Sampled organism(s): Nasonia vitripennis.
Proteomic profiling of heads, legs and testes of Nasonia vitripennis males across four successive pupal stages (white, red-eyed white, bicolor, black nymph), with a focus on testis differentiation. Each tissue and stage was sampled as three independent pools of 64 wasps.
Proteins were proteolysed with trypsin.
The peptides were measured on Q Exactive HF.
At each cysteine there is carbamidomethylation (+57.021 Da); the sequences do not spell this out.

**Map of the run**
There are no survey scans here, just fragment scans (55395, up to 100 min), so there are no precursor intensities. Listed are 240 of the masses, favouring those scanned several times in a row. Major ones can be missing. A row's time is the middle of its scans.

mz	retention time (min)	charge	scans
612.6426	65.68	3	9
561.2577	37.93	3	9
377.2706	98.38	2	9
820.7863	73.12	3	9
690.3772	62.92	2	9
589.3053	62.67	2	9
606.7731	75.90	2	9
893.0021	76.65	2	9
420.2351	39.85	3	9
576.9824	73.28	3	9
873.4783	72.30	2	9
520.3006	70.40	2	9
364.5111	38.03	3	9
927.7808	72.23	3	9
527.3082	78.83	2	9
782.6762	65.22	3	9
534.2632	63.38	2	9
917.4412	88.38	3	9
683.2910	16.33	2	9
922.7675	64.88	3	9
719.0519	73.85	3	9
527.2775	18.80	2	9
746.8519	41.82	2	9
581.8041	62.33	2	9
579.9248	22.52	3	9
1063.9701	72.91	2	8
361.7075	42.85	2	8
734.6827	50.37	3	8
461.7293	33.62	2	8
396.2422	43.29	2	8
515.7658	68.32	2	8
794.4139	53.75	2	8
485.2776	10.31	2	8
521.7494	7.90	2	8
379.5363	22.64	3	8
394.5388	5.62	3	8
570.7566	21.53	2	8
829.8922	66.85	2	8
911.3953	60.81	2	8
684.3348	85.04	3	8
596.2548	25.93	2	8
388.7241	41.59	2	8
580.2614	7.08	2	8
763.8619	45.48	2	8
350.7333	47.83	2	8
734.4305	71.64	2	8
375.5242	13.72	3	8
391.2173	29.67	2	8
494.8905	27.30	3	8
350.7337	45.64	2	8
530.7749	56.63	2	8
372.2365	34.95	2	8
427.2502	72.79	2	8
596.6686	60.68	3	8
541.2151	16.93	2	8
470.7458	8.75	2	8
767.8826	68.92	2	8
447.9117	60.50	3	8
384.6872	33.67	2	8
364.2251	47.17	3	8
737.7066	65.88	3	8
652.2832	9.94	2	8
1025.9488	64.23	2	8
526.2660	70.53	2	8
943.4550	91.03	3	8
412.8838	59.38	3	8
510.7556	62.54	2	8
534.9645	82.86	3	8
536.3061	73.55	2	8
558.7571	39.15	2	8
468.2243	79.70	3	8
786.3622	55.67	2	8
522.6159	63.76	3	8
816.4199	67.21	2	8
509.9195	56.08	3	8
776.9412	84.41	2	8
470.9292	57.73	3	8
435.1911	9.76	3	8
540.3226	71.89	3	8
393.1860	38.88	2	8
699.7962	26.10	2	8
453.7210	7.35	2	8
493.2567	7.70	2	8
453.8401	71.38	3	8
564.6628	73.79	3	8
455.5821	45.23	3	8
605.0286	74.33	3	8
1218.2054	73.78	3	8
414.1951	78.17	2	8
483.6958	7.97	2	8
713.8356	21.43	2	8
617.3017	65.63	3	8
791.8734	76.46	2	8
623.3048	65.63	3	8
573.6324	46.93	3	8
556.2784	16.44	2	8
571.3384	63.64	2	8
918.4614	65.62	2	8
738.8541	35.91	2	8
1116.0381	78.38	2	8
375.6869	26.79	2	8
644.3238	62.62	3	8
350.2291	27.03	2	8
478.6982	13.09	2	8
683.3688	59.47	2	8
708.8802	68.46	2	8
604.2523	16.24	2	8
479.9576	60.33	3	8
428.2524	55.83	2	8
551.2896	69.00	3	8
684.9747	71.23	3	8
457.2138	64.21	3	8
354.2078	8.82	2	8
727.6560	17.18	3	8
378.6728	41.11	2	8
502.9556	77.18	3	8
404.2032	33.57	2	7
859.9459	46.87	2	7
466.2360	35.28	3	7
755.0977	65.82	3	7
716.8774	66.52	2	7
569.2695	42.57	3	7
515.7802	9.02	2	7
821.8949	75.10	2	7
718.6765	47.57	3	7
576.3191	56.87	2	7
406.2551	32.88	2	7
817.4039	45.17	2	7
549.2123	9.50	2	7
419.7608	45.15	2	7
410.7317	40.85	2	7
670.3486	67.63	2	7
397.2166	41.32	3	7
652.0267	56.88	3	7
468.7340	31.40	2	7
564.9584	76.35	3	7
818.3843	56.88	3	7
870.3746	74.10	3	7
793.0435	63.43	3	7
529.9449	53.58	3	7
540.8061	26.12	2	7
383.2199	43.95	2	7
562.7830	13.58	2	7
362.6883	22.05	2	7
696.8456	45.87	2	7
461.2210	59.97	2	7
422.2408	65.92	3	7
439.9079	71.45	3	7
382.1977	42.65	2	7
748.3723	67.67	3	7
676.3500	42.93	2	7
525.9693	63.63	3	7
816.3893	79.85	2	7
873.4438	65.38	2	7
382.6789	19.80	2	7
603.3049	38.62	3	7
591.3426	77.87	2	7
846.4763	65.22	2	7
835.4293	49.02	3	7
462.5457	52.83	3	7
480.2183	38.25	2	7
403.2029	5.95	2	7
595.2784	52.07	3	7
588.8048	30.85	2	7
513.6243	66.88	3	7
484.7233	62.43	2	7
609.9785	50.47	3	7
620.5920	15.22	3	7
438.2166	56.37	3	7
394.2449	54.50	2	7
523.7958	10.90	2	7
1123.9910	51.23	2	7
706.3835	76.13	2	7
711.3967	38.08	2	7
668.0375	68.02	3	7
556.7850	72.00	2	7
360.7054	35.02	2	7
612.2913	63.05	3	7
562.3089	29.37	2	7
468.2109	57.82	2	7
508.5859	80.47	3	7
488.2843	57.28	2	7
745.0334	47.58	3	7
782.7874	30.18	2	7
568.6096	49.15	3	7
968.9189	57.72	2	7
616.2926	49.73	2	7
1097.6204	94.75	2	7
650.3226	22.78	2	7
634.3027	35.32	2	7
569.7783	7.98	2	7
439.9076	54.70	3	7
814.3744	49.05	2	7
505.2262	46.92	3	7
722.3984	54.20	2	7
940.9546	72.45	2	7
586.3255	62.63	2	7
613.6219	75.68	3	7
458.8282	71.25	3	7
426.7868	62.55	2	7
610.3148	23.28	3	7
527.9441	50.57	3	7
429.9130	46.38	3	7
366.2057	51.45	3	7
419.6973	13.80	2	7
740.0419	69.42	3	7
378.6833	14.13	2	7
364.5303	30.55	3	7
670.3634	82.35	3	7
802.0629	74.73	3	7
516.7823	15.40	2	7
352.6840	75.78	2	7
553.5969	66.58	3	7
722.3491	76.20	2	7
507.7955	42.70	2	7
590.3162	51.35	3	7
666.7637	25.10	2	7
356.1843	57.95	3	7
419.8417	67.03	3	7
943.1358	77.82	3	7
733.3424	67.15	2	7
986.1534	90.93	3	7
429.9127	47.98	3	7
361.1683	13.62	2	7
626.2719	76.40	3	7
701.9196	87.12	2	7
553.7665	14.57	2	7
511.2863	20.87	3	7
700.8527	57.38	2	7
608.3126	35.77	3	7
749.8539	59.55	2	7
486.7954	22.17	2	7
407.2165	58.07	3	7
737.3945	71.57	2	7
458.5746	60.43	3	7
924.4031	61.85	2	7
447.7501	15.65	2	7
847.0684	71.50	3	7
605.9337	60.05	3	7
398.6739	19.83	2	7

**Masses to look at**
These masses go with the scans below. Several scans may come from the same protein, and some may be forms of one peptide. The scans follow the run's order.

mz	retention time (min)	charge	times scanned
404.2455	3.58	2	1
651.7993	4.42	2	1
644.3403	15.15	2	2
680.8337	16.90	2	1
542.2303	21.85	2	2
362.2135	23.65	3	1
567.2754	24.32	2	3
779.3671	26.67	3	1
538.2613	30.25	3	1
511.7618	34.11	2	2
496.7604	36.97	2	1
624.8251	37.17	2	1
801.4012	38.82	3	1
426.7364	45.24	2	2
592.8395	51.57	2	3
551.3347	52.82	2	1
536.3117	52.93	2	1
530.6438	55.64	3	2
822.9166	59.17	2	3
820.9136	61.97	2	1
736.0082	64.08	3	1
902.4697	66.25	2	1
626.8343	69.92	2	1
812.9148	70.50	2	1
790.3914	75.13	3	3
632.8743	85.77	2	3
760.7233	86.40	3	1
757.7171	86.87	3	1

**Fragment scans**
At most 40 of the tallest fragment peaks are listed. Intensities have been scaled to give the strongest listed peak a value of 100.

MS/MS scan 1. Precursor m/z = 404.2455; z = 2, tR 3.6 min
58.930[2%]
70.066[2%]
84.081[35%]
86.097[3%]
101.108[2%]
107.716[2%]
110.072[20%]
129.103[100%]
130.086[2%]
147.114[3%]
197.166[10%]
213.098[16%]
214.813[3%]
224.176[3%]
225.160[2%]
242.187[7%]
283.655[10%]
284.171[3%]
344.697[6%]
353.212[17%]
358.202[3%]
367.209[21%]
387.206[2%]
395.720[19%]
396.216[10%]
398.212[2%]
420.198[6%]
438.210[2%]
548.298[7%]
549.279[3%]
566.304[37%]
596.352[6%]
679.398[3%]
Proposed peptide: KLPANHK
Estimated confidence: 99%
Protein: 26S proteasome non-ATPase regulatory subunit 1 (100114985, A0A7M7LUF2)
Annotation: 147.114 y1; 284.171 y2; 398.212 y3; 566.304 y5; 283.655 y5²⁺; 679.398 y6; 242.187 b2; 129.103 y1-H2O; 130.086 y1-NH3; 549.279 y5-NH3; 224.176 b2-H2O; 225.160 b2-NH3; 101.108 a1; 420.198 int. PANH; 70.066 imm P; 84.081 imm K-NH3; 86.097 imm L/I; 110.072 imm H

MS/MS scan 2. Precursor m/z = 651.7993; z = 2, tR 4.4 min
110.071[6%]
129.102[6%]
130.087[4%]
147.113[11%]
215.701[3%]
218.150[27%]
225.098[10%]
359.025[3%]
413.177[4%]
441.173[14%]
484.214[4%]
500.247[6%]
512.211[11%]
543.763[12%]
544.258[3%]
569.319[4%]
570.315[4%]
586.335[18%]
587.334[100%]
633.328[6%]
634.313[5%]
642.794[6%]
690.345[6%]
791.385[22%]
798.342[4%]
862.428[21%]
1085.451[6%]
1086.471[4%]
Proposed peptide: TDSHATGGATADAK
Estimated confidence: 99%
Protein: Uncharacterized protein (A0A7M7LM08)
Annotation: 147.113 y1; 218.150 y2; 690.345 y8; 791.385 y9; 862.428 y10; 500.247 y11²⁺; 543.763 y12²⁺; 441.173 b4; 512.211 b5; 798.342 b9; 1085.451 b12; 129.102 y1-H2O; 130.087 y1-NH3; 413.177 a4; 484.214 a5; 642.794 precursor-H2O²⁺; 225.098 int. SH; 110.071 imm H

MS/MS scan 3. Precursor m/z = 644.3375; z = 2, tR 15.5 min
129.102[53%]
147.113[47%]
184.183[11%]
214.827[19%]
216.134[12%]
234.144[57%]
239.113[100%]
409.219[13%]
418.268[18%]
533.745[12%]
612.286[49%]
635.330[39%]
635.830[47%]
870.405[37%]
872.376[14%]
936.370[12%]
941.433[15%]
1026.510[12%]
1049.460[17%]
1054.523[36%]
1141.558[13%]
Proposed peptide: EQQNRVDALSK
Estimated confidence: 90%
Protein: 26S proteasome non-ATPase regulatory subunit 1 (100114985, A0A7M7LUF2)
Annotation: 147.113 y1; 234.144 y2; 418.268 y4; 870.405 b7; 941.433 b8; 1054.523 b9; 1141.558 b10; 129.102 y1-H2O; 216.134 y2-H2O; 635.330 precursor-H2O²⁺; 635.830 precursor-NH3²⁺

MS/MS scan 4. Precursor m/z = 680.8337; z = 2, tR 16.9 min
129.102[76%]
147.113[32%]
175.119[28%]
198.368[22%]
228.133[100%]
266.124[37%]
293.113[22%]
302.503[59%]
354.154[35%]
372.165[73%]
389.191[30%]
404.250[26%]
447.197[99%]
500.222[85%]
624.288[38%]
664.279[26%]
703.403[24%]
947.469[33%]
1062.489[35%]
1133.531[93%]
Proposed peptide: INADDEAEVKEK
Estimated confidence: 99%
Protein: Uncharacterized protein (A0A7M7LM08)
Annotation: 147.113 y1; 404.250 y3; 703.403 y6; 947.469 y8; 1062.489 y9; 1133.531 y10; 624.288 y11²⁺; 228.133 b2; 129.102 y1-H2O

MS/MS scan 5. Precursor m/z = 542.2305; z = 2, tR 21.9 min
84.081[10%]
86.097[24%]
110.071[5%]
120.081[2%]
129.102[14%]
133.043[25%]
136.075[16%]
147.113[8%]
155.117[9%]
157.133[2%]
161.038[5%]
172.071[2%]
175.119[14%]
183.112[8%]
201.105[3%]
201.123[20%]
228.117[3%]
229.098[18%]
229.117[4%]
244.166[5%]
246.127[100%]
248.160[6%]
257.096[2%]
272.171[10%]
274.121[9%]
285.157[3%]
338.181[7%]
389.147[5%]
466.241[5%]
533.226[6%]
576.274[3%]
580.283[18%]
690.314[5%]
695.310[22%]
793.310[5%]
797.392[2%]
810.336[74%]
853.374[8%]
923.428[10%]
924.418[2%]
Proposed peptide: CLDDNQYR
Estimated confidence: 99%
Protein: 26S proteasome non-ATPase regulatory subunit 1 (100114985, A0A7M7LUF2)
Annotation: 175.119 y1; 338.181 y2; 466.241 y3; 580.283 y4; 695.310 y5; 810.336 y6; 923.428 y7; 274.121 b2; 389.147 b3; 793.310 y6-NH3; 133.043 a1; 246.127 a2; 533.226 precursor-H2O²⁺; 201.123 int. LD-CO; 229.117 int. LD; 86.097 imm L/I; 136.075 imm Y

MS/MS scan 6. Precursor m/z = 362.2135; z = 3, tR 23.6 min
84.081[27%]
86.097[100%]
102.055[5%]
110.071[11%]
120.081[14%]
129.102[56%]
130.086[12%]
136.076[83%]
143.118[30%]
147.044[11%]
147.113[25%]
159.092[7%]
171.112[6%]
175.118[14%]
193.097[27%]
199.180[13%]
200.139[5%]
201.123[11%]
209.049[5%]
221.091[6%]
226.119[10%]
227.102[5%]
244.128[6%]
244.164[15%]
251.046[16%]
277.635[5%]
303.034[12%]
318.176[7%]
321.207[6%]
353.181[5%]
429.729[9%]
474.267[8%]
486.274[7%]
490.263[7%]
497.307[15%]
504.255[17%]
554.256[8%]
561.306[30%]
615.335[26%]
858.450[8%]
Proposed peptide: IIDKPEIEK
Estimated confidence: 99%
Protein: Uncharacterized protein (A0A7M7QE80)
Annotation: 147.113 y1; 615.335 y5; 858.450 y7; 429.729 y7²⁺; 486.274 y8²⁺; 129.102 y1-H2O; 130.086 y1-NH3; 199.180 a2; 84.081 imm K-NH3; 86.097 imm L/I; 102.055 imm E

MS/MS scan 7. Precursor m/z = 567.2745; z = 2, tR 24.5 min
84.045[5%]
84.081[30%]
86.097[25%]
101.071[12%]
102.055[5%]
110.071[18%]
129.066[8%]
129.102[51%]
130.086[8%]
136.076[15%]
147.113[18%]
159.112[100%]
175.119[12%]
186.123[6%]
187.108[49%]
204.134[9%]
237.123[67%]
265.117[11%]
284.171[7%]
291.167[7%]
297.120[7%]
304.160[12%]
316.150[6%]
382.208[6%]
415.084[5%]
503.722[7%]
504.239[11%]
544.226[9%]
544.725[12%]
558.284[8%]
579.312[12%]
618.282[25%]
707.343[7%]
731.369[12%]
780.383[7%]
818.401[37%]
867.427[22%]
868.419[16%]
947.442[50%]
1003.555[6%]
Proposed peptide: SVESLNAEER
Estimated confidence: 99%
Protein: 26S proteasome non-ATPase regulatory subunit 1 (100114985, A0A7M7LUF2)
Annotation: 175.119 y1; 304.160 y2; 504.239 y4; 618.282 y5; 731.369 y6; 818.401 y7; 947.442 y8; 187.108 b2; 316.150 b3; 159.112 a2; 84.045 imm E-H2O; 86.097 imm L/I; 102.055 imm E

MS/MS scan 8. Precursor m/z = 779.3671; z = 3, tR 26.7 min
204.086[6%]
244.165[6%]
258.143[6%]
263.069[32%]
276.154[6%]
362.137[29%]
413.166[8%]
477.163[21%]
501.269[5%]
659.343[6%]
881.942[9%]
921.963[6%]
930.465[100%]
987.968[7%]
Proposed peptide: M[+15.9949]DVDPPTASESKDTVEVKDEK
Estimated confidence: 90%
Protein: 26S proteasome non-ATPase regulatory subunit 1 (100114985, A0A7M7LUF2)
Annotation: 276.154 y2; 881.942 y16²⁺; 930.465 y17²⁺; 987.968 y18²⁺; 263.069 b2; 362.137 b3; 477.163 b4; 258.143 y2-H2O; 501.269 y4-H2O; 413.166 b4-CH4SO

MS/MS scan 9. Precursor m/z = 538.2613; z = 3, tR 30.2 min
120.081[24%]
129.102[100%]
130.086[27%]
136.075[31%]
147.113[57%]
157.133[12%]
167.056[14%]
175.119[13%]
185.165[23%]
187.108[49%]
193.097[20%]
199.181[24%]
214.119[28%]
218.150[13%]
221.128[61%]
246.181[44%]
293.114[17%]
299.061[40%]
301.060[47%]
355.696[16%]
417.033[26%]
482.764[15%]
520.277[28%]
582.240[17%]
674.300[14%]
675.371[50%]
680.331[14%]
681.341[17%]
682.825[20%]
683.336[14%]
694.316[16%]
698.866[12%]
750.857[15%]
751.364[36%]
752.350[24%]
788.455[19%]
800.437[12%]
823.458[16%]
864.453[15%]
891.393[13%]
Proposed peptide: HGGCLGLGLAAM[+15.9949]GSHR as its M+3 isotope
Estimated confidence: 45%
Lower-ranked matches: TFSNDDEITKTDVK (prob. 20%)
Protein: 26S proteasome non-ATPase regulatory subunit 1 (100114985, A0A7M7LUF2), if the peptide is right
Annotation for the first candidate: 175.119 y1; 674.300 y6; 582.240 b6; 752.350 b8; 681.341 y7-CH4SO

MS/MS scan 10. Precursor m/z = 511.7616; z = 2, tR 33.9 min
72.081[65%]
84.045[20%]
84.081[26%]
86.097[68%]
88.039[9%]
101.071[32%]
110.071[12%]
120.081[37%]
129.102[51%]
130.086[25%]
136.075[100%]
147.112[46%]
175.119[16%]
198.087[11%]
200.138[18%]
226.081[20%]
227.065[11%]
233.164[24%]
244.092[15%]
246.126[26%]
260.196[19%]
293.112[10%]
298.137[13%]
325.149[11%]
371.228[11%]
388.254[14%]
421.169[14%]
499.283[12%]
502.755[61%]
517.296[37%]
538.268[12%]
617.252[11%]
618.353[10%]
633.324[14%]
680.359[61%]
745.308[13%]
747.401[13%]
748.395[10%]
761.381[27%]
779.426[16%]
Proposed peptide: QDVYEQLK
Estimated confidence: 99%
Protein: 26S proteasome non-ATPase regulatory subunit 1 (100114985, A0A7M7LUF2)
Annotation: 147.112 y1; 260.196 y2; 388.254 y3; 517.296 y4; 680.359 y5; 779.426 y6; 244.092 b2; 129.102 y1-H2O; 130.086 y1-NH3; 371.228 y3-NH3; 499.283 y4-H2O; 226.081 b2-H2O; 227.065 b2-NH3; 325.149 b3-H2O; 617.252 b5-H2O; 745.308 b6-H2O; 101.071 a1; 502.755 precursor-H2O²⁺; 293.112 int. YE; 421.169 int. YEQ; 72.081 imm V; 84.045 imm E-H2O; 84.081 imm K-NH3; 86.097 imm L/I; 88.039 imm D; 136.075 imm Y

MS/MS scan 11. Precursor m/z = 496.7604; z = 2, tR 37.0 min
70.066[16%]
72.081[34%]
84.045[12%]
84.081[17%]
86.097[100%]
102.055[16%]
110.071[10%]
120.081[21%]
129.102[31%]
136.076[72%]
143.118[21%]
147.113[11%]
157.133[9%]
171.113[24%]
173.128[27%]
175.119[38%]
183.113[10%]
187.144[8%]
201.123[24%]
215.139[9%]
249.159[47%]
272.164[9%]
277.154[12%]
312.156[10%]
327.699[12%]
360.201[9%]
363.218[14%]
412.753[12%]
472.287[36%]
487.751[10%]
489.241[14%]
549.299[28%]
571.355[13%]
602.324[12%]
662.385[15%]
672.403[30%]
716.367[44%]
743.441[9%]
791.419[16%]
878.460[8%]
Proposed peptide: YLNLEANR
Estimated confidence: 99%
Protein: Uncharacterized protein (A0A7M7QE80)
Annotation: 175.119 y1; 360.201 y3; 489.241 y4; 602.324 y5; 716.367 y6; 277.154 b2; 249.159 a2; 487.751 precursor-H2O²⁺; 84.045 imm E-H2O; 86.097 imm L/I; 102.055 imm E; 136.076 imm Y

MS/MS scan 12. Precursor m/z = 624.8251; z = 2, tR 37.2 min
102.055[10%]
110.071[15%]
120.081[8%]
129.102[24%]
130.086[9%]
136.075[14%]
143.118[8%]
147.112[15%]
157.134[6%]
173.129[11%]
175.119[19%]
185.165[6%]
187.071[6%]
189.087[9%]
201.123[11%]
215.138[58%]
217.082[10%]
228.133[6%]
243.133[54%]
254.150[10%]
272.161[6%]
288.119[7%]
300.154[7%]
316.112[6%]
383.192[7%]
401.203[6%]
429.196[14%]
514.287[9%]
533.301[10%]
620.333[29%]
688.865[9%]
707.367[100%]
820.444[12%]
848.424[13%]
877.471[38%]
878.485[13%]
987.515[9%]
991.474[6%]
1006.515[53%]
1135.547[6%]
Proposed peptide: LEEGISSSSALR
Estimated confidence: 99%
Protein: Uncharacterized protein (A0A7M7QE80)
Annotation: 175.119 y1; 533.301 y5; 620.333 y6; 707.367 y7; 820.444 y8; 877.471 y9; 1006.515 y10; 1135.547 y11; 243.133 b2; 429.196 b4; 215.138 a2; 401.203 a4; 173.129 int. IS-CO; 187.071 int. EG; 201.123 int. IS; 254.150 int. SAL-H2O; 272.161 int. SAL; 300.154 int. EGI; 316.112 int. EEG; 102.055 imm E

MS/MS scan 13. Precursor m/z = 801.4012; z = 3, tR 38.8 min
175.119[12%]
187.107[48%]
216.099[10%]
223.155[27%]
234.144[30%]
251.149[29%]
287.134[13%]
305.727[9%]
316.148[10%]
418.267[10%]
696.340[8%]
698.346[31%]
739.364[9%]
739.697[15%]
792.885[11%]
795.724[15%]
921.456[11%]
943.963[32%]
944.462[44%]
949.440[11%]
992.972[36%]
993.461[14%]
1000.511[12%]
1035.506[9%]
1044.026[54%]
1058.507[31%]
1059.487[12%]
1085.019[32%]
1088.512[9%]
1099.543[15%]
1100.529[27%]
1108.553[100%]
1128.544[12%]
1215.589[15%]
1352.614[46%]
Proposed peptide: SVESLNAEEREQQNRVDALSK
Estimated confidence: 90%
Protein: 26S proteasome non-ATPase regulatory subunit 1 (100114985, A0A7M7LUF2)
Annotation: 234.144 y2; 418.267 y4; 943.963 y16²⁺; 1000.511 y17²⁺; 1044.026 y18²⁺; 1108.553 y19²⁺; 739.364 y19³⁺; 187.107 b2; 316.148 b3; 992.972 b17²⁺; 1085.019 b19²⁺; 1128.544 b20²⁺; 1035.506 y18-NH3²⁺; 1099.543 y19-H2O²⁺; 795.724 precursor-NH3³⁺; 739.697 y19³⁺ iso1; 944.462 y16²⁺ iso1

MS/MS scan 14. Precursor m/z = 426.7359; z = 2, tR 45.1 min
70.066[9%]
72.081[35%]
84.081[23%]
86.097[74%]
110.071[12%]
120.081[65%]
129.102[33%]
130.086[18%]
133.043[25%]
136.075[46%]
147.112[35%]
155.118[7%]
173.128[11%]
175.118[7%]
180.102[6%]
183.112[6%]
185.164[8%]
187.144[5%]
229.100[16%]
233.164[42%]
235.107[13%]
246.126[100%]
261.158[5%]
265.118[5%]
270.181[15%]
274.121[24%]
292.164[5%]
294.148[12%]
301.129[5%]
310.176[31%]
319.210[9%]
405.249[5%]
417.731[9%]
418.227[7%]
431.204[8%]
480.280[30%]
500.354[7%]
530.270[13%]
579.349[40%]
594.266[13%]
Proposed peptide: CLVGLYK
Estimated confidence: 99%
Protein: 26S proteasome non-ATPase regulatory subunit 1 (100114985, A0A7M7LUF2)
Annotation: 147.112 y1; 310.176 y2; 480.280 y4; 579.349 y5; 274.121 b2; 129.102 y1-H2O; 130.086 y1-NH3; 292.164 y2-H2O; 405.249 y3-H2O; 133.043 a1; 246.126 a2; 417.731 precursor-H2O²⁺; 270.181 int. LVG; 72.081 imm V; 84.081 imm K-NH3; 86.097 imm L/I; 136.075 imm Y

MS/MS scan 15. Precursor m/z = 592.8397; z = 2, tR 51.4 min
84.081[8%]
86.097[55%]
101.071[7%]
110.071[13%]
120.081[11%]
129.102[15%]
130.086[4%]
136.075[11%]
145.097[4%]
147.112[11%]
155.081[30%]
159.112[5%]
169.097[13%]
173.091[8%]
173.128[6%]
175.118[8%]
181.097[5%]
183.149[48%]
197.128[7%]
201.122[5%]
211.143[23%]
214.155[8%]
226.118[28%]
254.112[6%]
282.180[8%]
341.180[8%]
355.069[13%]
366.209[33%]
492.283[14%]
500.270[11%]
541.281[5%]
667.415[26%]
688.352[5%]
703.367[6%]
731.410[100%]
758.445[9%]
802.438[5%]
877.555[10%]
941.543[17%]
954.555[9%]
Proposed peptide: ATAPIPGALM[+15.9949]VK
Estimated confidence: 90%
Protein: 26S proteasome non-ATPase regulatory subunit 1 (100114985, A0A7M7LUF2)
Annotation: 147.112 y1; 731.410 y7; 366.209 y7²⁺; 941.543 y9; 173.091 b2; 341.180 b4; 129.102 y1-H2O; 130.086 y1-NH3; 667.415 y7-CH4SO; 155.081 b2-H2O; 226.118 b3-H2O; 145.097 a2; 169.097 int. AP; 183.149 int. PI-CO; 211.143 int. PI; 282.180 int. API; 84.081 imm K-NH3; 86.097 imm L/I

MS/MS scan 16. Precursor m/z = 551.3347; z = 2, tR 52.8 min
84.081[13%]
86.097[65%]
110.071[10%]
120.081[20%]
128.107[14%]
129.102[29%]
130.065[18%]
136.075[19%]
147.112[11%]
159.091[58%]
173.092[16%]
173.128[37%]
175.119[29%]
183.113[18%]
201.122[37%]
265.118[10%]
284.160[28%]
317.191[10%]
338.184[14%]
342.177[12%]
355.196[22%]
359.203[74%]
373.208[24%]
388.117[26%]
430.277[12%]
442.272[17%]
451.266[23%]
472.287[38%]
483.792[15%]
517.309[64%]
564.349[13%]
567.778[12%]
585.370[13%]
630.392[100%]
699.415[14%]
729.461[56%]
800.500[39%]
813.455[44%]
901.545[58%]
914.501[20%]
Proposed peptide: VTTAVLSIAAR
Estimated confidence: 99%
Protein: 26S proteasome non-ATPase regulatory subunit 1 (100114985, A0A7M7LUF2)
Annotation: 175.119 y1; 317.191 y3; 430.277 y4; 517.309 y5; 630.392 y6; 729.461 y7; 800.500 y8; 901.545 y9; 201.122 b2; 373.208 b4; 442.272 y9-H2O²⁺; 183.113 b2-H2O; 284.160 b3-H2O; 355.196 b4-H2O; 173.128 a2; 173.092 int. TA; 86.097 imm L/I
Likely co-fragmented peptide: WTNNLLPSR, 2+, precursor 550.80. Ions: 359.203 y3; 472.287 y4; 585.370 y5; 699.415 y6; 813.455 y7; 914.501 y8

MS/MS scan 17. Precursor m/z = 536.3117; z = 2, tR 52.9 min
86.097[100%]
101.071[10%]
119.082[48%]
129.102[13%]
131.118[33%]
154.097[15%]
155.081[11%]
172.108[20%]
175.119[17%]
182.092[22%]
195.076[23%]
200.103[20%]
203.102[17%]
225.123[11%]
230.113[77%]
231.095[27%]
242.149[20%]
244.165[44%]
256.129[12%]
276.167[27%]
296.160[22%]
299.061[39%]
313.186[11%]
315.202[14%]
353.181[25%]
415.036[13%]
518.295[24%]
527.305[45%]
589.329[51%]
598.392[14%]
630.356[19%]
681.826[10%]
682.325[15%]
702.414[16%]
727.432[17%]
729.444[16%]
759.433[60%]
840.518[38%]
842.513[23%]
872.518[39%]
Proposed peptide: QALGLALETR
Estimated confidence: 99%
Protein: 26S proteasome non-ATPase regulatory subunit 1 (100114985, A0A7M7LUF2)
Annotation: 175.119 y1; 276.167 y2; 518.295 y4; 589.329 y5; 702.414 y6; 759.433 y7; 872.518 y8; 200.103 b2; 313.186 b3; 182.092 b2-H2O; 296.160 b3-NH3; 353.181 b4-NH3; 101.071 a1; 172.108 a2; 527.305 precursor-H2O²⁺; 203.102 int. ET-CO; 231.095 int. ET; 242.149 int. ALG; 86.097 imm L/I

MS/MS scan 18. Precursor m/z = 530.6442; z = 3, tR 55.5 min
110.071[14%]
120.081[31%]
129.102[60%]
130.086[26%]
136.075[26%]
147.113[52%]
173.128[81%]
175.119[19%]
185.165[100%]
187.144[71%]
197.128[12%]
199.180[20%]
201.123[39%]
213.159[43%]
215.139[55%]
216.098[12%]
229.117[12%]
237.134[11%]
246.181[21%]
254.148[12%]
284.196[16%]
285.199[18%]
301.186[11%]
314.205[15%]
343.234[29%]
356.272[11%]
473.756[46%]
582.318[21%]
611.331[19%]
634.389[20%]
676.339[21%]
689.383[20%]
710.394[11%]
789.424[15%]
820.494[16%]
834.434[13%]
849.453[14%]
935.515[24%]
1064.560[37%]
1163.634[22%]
Proposed peptide: VLTLVEDSVYKPVK
Estimated confidence: 99%
Protein: 26S proteasome non-ATPase regulatory subunit 1 (100114985, A0A7M7LUF2)
Annotation: 147.113 y1; 246.181 y2; 343.234 y3; 634.389 y5; 820.494 y7; 935.515 y8; 1064.560 y9; 1163.634 y10; 582.318 y10²⁺; 689.383 y12²⁺; 213.159 b2; 314.205 b3; 129.102 y1-H2O; 130.086 y1-NH3; 185.165 a2; 187.144 int. LT-CO; 197.128 int. PV; 201.123 int. VE-CO; 215.139 int. LT; 229.117 int. VE; 136.075 imm Y

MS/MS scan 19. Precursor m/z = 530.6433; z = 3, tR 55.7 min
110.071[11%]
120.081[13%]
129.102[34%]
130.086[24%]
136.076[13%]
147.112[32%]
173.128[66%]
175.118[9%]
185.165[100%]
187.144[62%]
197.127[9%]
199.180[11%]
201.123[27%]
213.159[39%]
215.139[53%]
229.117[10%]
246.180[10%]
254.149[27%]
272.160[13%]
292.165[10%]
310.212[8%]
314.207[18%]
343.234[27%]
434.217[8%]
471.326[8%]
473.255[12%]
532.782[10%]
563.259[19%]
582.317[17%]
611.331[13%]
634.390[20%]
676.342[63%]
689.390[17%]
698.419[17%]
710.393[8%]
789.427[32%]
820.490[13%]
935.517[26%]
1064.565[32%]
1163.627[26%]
Same precursor as scan 18 and at about the same time. Shared peaks include that scan's y3, y5, y7, y8, y9, y10, y10²⁺ and y12²⁺.
Proposed peptide: VLTLVEDSVYKPVK
Estimated confidence: 99%
Protein: 26S proteasome non-ATPase regulatory subunit 1 (100114985, A0A7M7LUF2)
Annotation: 147.112 y1; 246.180 y2; 343.234 y3; 471.326 y4; 634.390 y5; 820.490 y7; 935.517 y8; 1064.565 y9; 532.782 y9²⁺; 1163.627 y10; 582.317 y10²⁺; 689.390 y12²⁺; 213.159 b2; 314.207 b3; 129.102 y1-H2O; 130.086 y1-NH3; 185.165 a2; 187.144 int. LT-CO; 197.127 int. PV; 201.123 int. VE-CO; 215.139 int. LT; 229.117 int. VE; 292.165 int. YK; 136.076 imm Y

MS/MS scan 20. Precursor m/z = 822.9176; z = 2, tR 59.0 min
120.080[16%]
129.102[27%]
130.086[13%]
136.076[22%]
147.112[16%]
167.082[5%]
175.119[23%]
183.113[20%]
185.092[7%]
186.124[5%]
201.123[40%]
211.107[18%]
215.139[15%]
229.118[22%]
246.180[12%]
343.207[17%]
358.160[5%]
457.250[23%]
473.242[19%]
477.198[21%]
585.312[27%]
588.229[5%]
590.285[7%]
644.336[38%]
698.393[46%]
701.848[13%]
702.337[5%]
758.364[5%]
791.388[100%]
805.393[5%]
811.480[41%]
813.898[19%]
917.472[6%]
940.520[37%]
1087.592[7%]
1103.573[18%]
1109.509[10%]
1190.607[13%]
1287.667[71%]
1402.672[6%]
Proposed peptide: EVEPSYEILQNPAR
Estimated confidence: 99%
Protein: 26S proteasome non-ATPase regulatory subunit 1 (100114985, A0A7M7LUF2)
Annotation: 175.119 y1; 343.207 y3; 457.250 y4; 585.312 y5; 698.393 y6; 811.480 y7; 940.520 y8; 1103.573 y9; 1190.607 y10; 1287.667 y11; 644.336 y11²⁺; 229.118 b2; 358.160 b3; 211.107 b2-H2O; 201.123 a2; 167.082 int. PS-H2O; 185.092 int. PS; 477.198 int. EPSY; 590.285 int. PSYEI; 136.076 imm Y

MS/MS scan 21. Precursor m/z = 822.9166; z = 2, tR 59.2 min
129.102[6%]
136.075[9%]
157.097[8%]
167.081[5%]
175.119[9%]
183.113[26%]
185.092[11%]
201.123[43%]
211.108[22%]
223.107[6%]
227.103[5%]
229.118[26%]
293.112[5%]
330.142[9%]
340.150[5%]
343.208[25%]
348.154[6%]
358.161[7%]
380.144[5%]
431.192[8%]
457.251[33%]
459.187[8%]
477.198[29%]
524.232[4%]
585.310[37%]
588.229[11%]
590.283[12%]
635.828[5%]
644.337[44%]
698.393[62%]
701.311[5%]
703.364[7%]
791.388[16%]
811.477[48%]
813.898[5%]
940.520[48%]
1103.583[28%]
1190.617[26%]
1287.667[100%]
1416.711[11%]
The same precursor as scan 20 and at about the same time. Shared peaks include that scan's y5, y6, y7, y8, y9, y10, y11 and y11²⁺.
Proposed peptide: EVEPSYEILQNPAR
Estimated confidence: 99%
Protein: 26S proteasome non-ATPase regulatory subunit 1 (100114985, A0A7M7LUF2)
Annotation: 175.119 y1; 343.208 y3; 457.251 y4; 585.310 y5; 698.393 y6; 811.477 y7; 940.520 y8; 1103.583 y9; 1190.617 y10; 1287.667 y11; 644.337 y11²⁺; 1416.711 y12; 229.118 b2; 358.161 b3; 635.828 y11-NH3²⁺; 211.108 b2-H2O; 340.150 b3-H2O; 524.232 b5-H2O; 201.123 a2; 157.097 int. PS-CO; 167.081 int. PS-H2O; 185.092 int. PS; 227.103 int. EP; 293.112 int. YE; 330.142 int. PSY-H2O; 348.154 int. PSY; 380.144 int. SYE; 477.198 int. EPSY; 590.283 int. PSYEI; 703.364 int. PSYEIL; 136.075 imm Y

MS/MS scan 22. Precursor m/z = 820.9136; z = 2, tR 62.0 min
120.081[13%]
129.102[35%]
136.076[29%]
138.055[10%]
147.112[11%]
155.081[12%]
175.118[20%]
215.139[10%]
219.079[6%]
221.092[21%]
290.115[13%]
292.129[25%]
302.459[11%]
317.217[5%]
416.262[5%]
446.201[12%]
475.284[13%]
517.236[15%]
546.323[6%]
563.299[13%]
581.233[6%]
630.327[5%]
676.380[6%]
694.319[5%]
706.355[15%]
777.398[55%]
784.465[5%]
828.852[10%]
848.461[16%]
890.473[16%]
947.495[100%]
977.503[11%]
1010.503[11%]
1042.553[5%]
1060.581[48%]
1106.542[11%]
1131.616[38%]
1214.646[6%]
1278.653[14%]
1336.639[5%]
Proposed peptide: YGAAM[+15.9949]ALGIACAGTGLK
Estimated confidence: 99%
Protein: 26S proteasome non-ATPase regulatory subunit 1 (100114985, A0A7M7LUF2)
Annotation: 147.112 y1; 317.217 y3; 475.284 y5; 546.323 y6; 706.355 y7; 890.473 y9; 947.495 y10; 1060.581 y11; 1131.616 y12; 1278.653 y13; 221.092 b2; 292.129 b3; 581.233 b6; 694.319 b7; 129.102 y1-H2O; 1214.646 y13-CH4SO; 446.201 b5-CH4SO; 517.236 b6-CH4SO; 630.327 b7-CH4SO; 219.079 int. AM[+15.9949]; 290.115 int. AAM[+15.9949]; 136.076 imm Y
Likely co-fragmented peptide: LEKGPPTSAELTEEEATLM[+15.9949]LQR, 3+, precursor 820.42. Ions: 175.118 y1; 416.262 y3; 563.299 y4; 676.380 y5; 848.461 y7; 977.503 y8; 1106.542 y9; 1336.639 y11

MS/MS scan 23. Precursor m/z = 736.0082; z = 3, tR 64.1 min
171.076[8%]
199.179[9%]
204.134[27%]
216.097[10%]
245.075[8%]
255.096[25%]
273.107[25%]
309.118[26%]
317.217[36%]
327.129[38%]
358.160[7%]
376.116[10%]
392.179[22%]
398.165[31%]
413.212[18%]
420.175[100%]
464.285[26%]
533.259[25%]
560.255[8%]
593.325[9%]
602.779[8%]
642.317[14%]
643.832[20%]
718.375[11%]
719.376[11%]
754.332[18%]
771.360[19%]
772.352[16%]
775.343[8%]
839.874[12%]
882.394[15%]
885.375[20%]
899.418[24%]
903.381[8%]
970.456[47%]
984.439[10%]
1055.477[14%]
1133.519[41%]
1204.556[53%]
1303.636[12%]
Proposed peptide: QSQAIEDMVAYAQETQHEK
Estimated confidence: 99%
Protein: 26S proteasome non-ATPase regulatory subunit 1 (100114985, A0A7M7LUF2)
Annotation: 413.212 y3; 642.317 y5; 771.360 y6; 899.418 y7; 970.456 y8; 1133.519 y9; 1204.556 y10; 602.779 y10²⁺; 1303.636 y11; 775.343 y13²⁺; 839.874 y14²⁺; 216.097 b2; 772.352 b7; 903.381 b8; 882.394 y7-NH3; 327.129 b3-NH3; 398.165 b4-NH3; 754.332 b7-H2O; 885.375 b8-H2O; 984.439 b9-H2O; 1055.477 b10-H2O; 245.075 int. ED; 358.160 int. IED; 376.116 int. EDM

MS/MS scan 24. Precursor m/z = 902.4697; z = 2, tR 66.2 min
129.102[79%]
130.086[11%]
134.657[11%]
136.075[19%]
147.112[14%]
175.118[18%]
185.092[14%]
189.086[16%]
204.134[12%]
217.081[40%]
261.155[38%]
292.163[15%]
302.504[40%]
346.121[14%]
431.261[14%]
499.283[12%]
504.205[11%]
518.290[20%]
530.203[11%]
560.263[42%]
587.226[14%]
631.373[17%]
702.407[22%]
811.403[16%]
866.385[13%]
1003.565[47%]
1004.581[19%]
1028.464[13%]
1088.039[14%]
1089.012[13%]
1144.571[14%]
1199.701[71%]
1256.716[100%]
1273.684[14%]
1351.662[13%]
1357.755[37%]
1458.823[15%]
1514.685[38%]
Proposed peptide: SEETTGPVTSLALSAVNK
Estimated confidence: 99%
Protein: SEC7 domain-containing protein (A0A7M7Q0T6)
Annotation: 147.112 y1; 261.155 y2; 431.261 y4; 518.290 y5; 631.373 y6; 702.407 y7; 1003.565 y10; 1199.701 y12; 1256.716 y13; 1357.755 y14; 1458.823 y15; 217.081 b2; 346.121 b3; 129.102 y1-H2O; 130.086 y1-NH3; 530.203 b5-H2O; 587.226 b6-H2O; 189.086 a2

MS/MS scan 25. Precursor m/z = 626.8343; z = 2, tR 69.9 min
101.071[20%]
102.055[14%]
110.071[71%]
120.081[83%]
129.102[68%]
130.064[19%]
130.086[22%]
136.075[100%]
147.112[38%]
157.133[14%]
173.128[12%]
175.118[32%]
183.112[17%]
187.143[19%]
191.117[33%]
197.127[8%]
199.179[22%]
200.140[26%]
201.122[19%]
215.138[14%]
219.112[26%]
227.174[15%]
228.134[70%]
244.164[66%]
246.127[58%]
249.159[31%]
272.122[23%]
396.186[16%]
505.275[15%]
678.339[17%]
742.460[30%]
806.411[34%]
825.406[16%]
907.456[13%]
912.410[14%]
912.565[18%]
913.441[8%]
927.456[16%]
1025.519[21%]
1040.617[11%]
Proposed peptide: INLSFYGVDPK
Estimated confidence: 99%
Protein: Uncharacterized protein (A0A7M7QE80)
Annotation: 147.112 y1; 244.164 y2; 678.339 y6; 825.406 y7; 1025.519 y9; 228.134 b2; 129.102 y1-H2O; 130.086 y1-NH3; 200.140 a2; 272.122 int. GVD; 120.081 imm F; 136.075 imm Y

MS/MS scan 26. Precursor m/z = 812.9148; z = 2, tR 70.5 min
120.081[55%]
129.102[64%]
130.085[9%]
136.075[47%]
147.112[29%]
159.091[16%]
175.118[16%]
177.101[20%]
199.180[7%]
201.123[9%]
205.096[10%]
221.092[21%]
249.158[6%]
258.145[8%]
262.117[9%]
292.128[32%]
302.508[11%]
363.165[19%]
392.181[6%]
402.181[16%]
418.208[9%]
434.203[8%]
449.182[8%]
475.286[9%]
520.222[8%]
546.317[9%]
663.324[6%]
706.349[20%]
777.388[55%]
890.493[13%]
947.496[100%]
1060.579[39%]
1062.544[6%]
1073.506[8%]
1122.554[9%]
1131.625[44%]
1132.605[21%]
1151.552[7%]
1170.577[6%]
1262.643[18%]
Against scan 22, the neutral mass is about 16.00 Da lighter. Recurring here: that scan's b3, y1, y5, y6, y7, y10, y11 and y12. Moved by the same mass: that scan's y13 to 1262.643.
Proposed peptide: YGAAMALGIACAGTGLK
Estimated confidence: 99%
Protein: 26S proteasome non-ATPase regulatory subunit 1 (100114985, A0A7M7LUF2)
Annotation: 147.112 y1; 475.286 y5; 546.317 y6; 706.349 y7; 777.388 y8; 947.496 y10; 1060.579 y11; 1131.625 y12; 1262.643 y13; 221.092 b2; 292.128 b3; 363.165 b4; 129.102 y1-H2O; 130.085 y1-NH3; 402.181 int. GIAC; 136.075 imm Y

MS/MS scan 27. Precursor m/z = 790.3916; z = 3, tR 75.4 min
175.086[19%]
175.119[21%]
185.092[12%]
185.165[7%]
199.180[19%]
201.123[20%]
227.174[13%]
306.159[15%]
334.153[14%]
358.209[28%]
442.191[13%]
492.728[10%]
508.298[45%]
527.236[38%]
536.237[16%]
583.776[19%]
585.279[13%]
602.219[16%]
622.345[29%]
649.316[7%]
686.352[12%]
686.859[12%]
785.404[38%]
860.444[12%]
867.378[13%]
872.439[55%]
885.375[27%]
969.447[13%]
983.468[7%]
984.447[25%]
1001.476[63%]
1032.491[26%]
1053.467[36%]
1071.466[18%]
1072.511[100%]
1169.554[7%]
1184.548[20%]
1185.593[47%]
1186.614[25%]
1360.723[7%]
Proposed peptide: SPEQCPSVVSLLAESYNPHVR
Estimated confidence: 95%
Protein: 26S proteasome non-ATPase regulatory subunit 1 (100114985, A0A7M7LUF2)
Annotation: 175.119 y1; 508.298 y4; 622.345 y5; 785.404 y6; 872.439 y7; 1001.476 y8; 1072.511 y9; 1185.593 y10; 185.092 b2; 442.191 b4; 602.219 b5; 885.375 b8; 984.447 b9; 1071.466 b10; 1184.548 b11; 983.468 y8-H2O; 492.728 y8-NH3²⁺; 867.378 b8-H2O; 1053.467 b10-H2O; 199.180 int. LL-CO; 201.123 int. SL; 227.174 int. LL

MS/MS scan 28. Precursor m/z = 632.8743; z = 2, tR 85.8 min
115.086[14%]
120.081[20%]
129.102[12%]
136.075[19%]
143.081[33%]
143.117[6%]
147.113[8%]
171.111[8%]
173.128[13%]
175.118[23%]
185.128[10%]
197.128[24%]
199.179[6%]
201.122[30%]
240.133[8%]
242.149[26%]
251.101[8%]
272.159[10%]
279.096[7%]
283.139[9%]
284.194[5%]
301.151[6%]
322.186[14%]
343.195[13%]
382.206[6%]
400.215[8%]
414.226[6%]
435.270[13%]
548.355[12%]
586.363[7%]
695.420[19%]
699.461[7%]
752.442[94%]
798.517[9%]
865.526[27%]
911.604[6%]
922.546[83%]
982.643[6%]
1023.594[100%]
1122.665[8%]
Proposed peptide: AAVTGLGFLLFR
Estimated confidence: 99%
Protein: 26S proteasome non-ATPase regulatory subunit 1 (100114985, A0A7M7LUF2)
Annotation: 175.118 y1; 322.186 y2; 435.270 y3; 548.355 y4; 695.420 y5; 752.442 y6; 865.526 y7; 922.546 y8; 1023.594 y9; 1122.665 y10; 143.081 b2; 242.149 b3; 343.195 b4; 400.215 b5; 382.206 b5-H2O; 115.086 a2; 143.117 int. AV-CO; 171.111 int. AV; 173.128 int. VT-CO; 201.122 int. VT; 272.159 int. AVT; 120.081 imm F

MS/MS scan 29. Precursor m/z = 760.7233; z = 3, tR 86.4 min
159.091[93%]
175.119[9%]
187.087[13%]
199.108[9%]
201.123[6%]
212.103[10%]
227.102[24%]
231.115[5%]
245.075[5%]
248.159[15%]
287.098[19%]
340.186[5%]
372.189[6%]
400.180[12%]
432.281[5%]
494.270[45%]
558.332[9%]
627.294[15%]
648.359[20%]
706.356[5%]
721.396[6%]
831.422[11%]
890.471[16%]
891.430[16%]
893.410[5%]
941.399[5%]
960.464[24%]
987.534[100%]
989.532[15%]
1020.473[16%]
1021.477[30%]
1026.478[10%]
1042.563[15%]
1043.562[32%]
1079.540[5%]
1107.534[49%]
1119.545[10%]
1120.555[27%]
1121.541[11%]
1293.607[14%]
Proposed peptide: KLDM[+15.9949]IVDEFWPEISEAITK
Estimated confidence: 90%
Protein: 26S proteasome non-ATPase regulatory subunit 1 (100114985, A0A7M7LUF2)
Annotation: 248.159 y2; 432.281 y4; 648.359 y6; 890.471 y8; 987.534 y9; 494.270 y9²⁺; 831.422 b7; 960.464 b8; 1107.534 b9; 1293.607 b10; 340.186 b3-NH3; 1079.540 a9; 199.108 int. PE-CO; 201.123 int. IS; 227.102 int. PE; 245.075 int. DE; 627.294 int. PEISEA; 159.091 imm W

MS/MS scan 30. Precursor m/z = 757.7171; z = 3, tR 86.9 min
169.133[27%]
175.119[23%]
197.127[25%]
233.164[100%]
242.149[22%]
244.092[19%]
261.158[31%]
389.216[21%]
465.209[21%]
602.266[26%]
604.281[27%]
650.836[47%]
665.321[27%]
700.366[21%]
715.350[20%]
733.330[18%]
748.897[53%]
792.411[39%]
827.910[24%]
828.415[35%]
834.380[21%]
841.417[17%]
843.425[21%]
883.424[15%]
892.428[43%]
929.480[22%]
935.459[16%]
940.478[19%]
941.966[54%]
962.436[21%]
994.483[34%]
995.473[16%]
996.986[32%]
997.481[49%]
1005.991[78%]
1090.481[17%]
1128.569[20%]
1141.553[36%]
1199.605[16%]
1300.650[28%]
Proposed peptide: [-17.0265]-QGALIASAM[+15.9949]ILIQQTEATCPR
Estimated confidence: 90%
Protein: 26S proteasome non-ATPase regulatory subunit 1 (100114985, A0A7M7LUF2)
Annotation: 175.119 y1; 604.281 y5; 733.330 y6; 834.380 y7; 962.436 y8

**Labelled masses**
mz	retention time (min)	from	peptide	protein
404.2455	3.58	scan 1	KLPANHK	26S proteasome non-ATPase regulatory subunit 1 (A0A7M7LUF2)
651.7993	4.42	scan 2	TDSHATGGATADAK	Uncharacterized protein (A0A7M7LM08)
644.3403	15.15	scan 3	EQQNRVDALSK	26S proteasome non-ATPase regulatory subunit 1 (A0A7M7LUF2)
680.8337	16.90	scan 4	INADDEAEVKEK	Uncharacterized protein (A0A7M7LM08)
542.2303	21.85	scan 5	CLDDNQYR	26S proteasome non-ATPase regulatory subunit 1 (A0A7M7LUF2)
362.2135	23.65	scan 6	IIDKPEIEK	Uncharacterized protein (A0A7M7QE80)
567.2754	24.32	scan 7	SVESLNAEER	26S proteasome non-ATPase regulatory subunit 1 (A0A7M7LUF2)
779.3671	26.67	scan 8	M[+15.9949]DVDPPTASESKDTVEVKDEK	26S proteasome non-ATPase regulatory subunit 1 (A0A7M7LUF2)
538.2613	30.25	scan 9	HGGCLGLGLAAM[+15.9949]GSHR as its M+3 isotope (only a guess)	26S proteasome non-ATPase regulatory subunit 1 (A0A7M7LUF2), if the peptide is right
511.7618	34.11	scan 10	QDVYEQLK	26S proteasome non-ATPase regulatory subunit 1 (A0A7M7LUF2)
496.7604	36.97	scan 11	YLNLEANR	Uncharacterized protein (A0A7M7QE80)
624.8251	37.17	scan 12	LEEGISSSSALR	Uncharacterized protein (A0A7M7QE80)
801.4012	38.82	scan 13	SVESLNAEEREQQNRVDALSK	26S proteasome non-ATPase regulatory subunit 1 (A0A7M7LUF2)
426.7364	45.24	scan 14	CLVGLYK	26S proteasome non-ATPase regulatory subunit 1 (A0A7M7LUF2)
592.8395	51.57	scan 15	ATAPIPGALM[+15.9949]VK	26S proteasome non-ATPase regulatory subunit 1 (A0A7M7LUF2)
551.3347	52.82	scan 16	VTTAVLSIAAR	26S proteasome non-ATPase regulatory subunit 1 (A0A7M7LUF2)
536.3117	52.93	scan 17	QALGLALETR	26S proteasome non-ATPase regulatory subunit 1 (A0A7M7LUF2)
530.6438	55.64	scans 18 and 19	VLTLVEDSVYKPVK	26S proteasome non-ATPase regulatory subunit 1 (A0A7M7LUF2)
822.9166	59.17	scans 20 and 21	EVEPSYEILQNPAR	26S proteasome non-ATPase regulatory subunit 1 (A0A7M7LUF2)
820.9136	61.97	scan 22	YGAAM[+15.9949]ALGIACAGTGLK	26S proteasome non-ATPase regulatory subunit 1 (A0A7M7LUF2)
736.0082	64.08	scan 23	QSQAIEDMVAYAQETQHEK	26S proteasome non-ATPase regulatory subunit 1 (A0A7M7LUF2)
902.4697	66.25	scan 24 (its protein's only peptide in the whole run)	SEETTGPVTSLALSAVNK	SEC7 domain-containing protein (A0A7M7Q0T6) (rests on one peptide)
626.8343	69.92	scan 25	INLSFYGVDPK	Uncharacterized protein (A0A7M7QE80)
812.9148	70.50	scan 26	YGAAMALGIACAGTGLK	26S proteasome non-ATPase regulatory subunit 1 (A0A7M7LUF2)
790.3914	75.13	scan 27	SPEQCPSVVSLLAESYNPHVR	26S proteasome non-ATPase regulatory subunit 1 (A0A7M7LUF2)
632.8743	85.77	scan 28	AAVTGLGFLLFR	26S proteasome non-ATPase regulatory subunit 1 (A0A7M7LUF2)
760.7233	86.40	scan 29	KLDM[+15.9949]IVDEFWPEISEAITK	26S proteasome non-ATPase regulatory subunit 1 (A0A7M7LUF2)
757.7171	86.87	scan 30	[-17.0265]-QGALIASAM[+15.9949]ILIQQTEATCPR	26S proteasome non-ATPase regulatory subunit 1 (A0A7M7LUF2)

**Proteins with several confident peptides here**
- Scans 1, 3, 5, 7, 8, 10, 13, 14, 15, 16, 17, 18, 19, 20, 21, 22, 23, 26, 27, 28, 29 and 30: 19 peptides of 26S proteasome non-ATPase regulatory subunit 1 (100114985, A0A7M7LUF2). These scans cover residues 27-45, 120-126, 143-160, 202-208, 274-285, 325-345, 509-516, 543-561, 635-684, 703-723, 846-856, 873-893, 925-938 and 946-959 of its 1008 residues. Scan 9 may belong here too.
- Scans 2 and 4: 2 peptides of Uncharacterized protein (A0A7M7LM08). These scans cover residues 76-89 and 433-444 of its 478 residues.
- Scans 6, 11, 12 and 25: 4 peptides of Uncharacterized protein (A0A7M7QE80). These scans cover residues 161-171, 232-243, 357-364 and 560-568 of its 578 residues.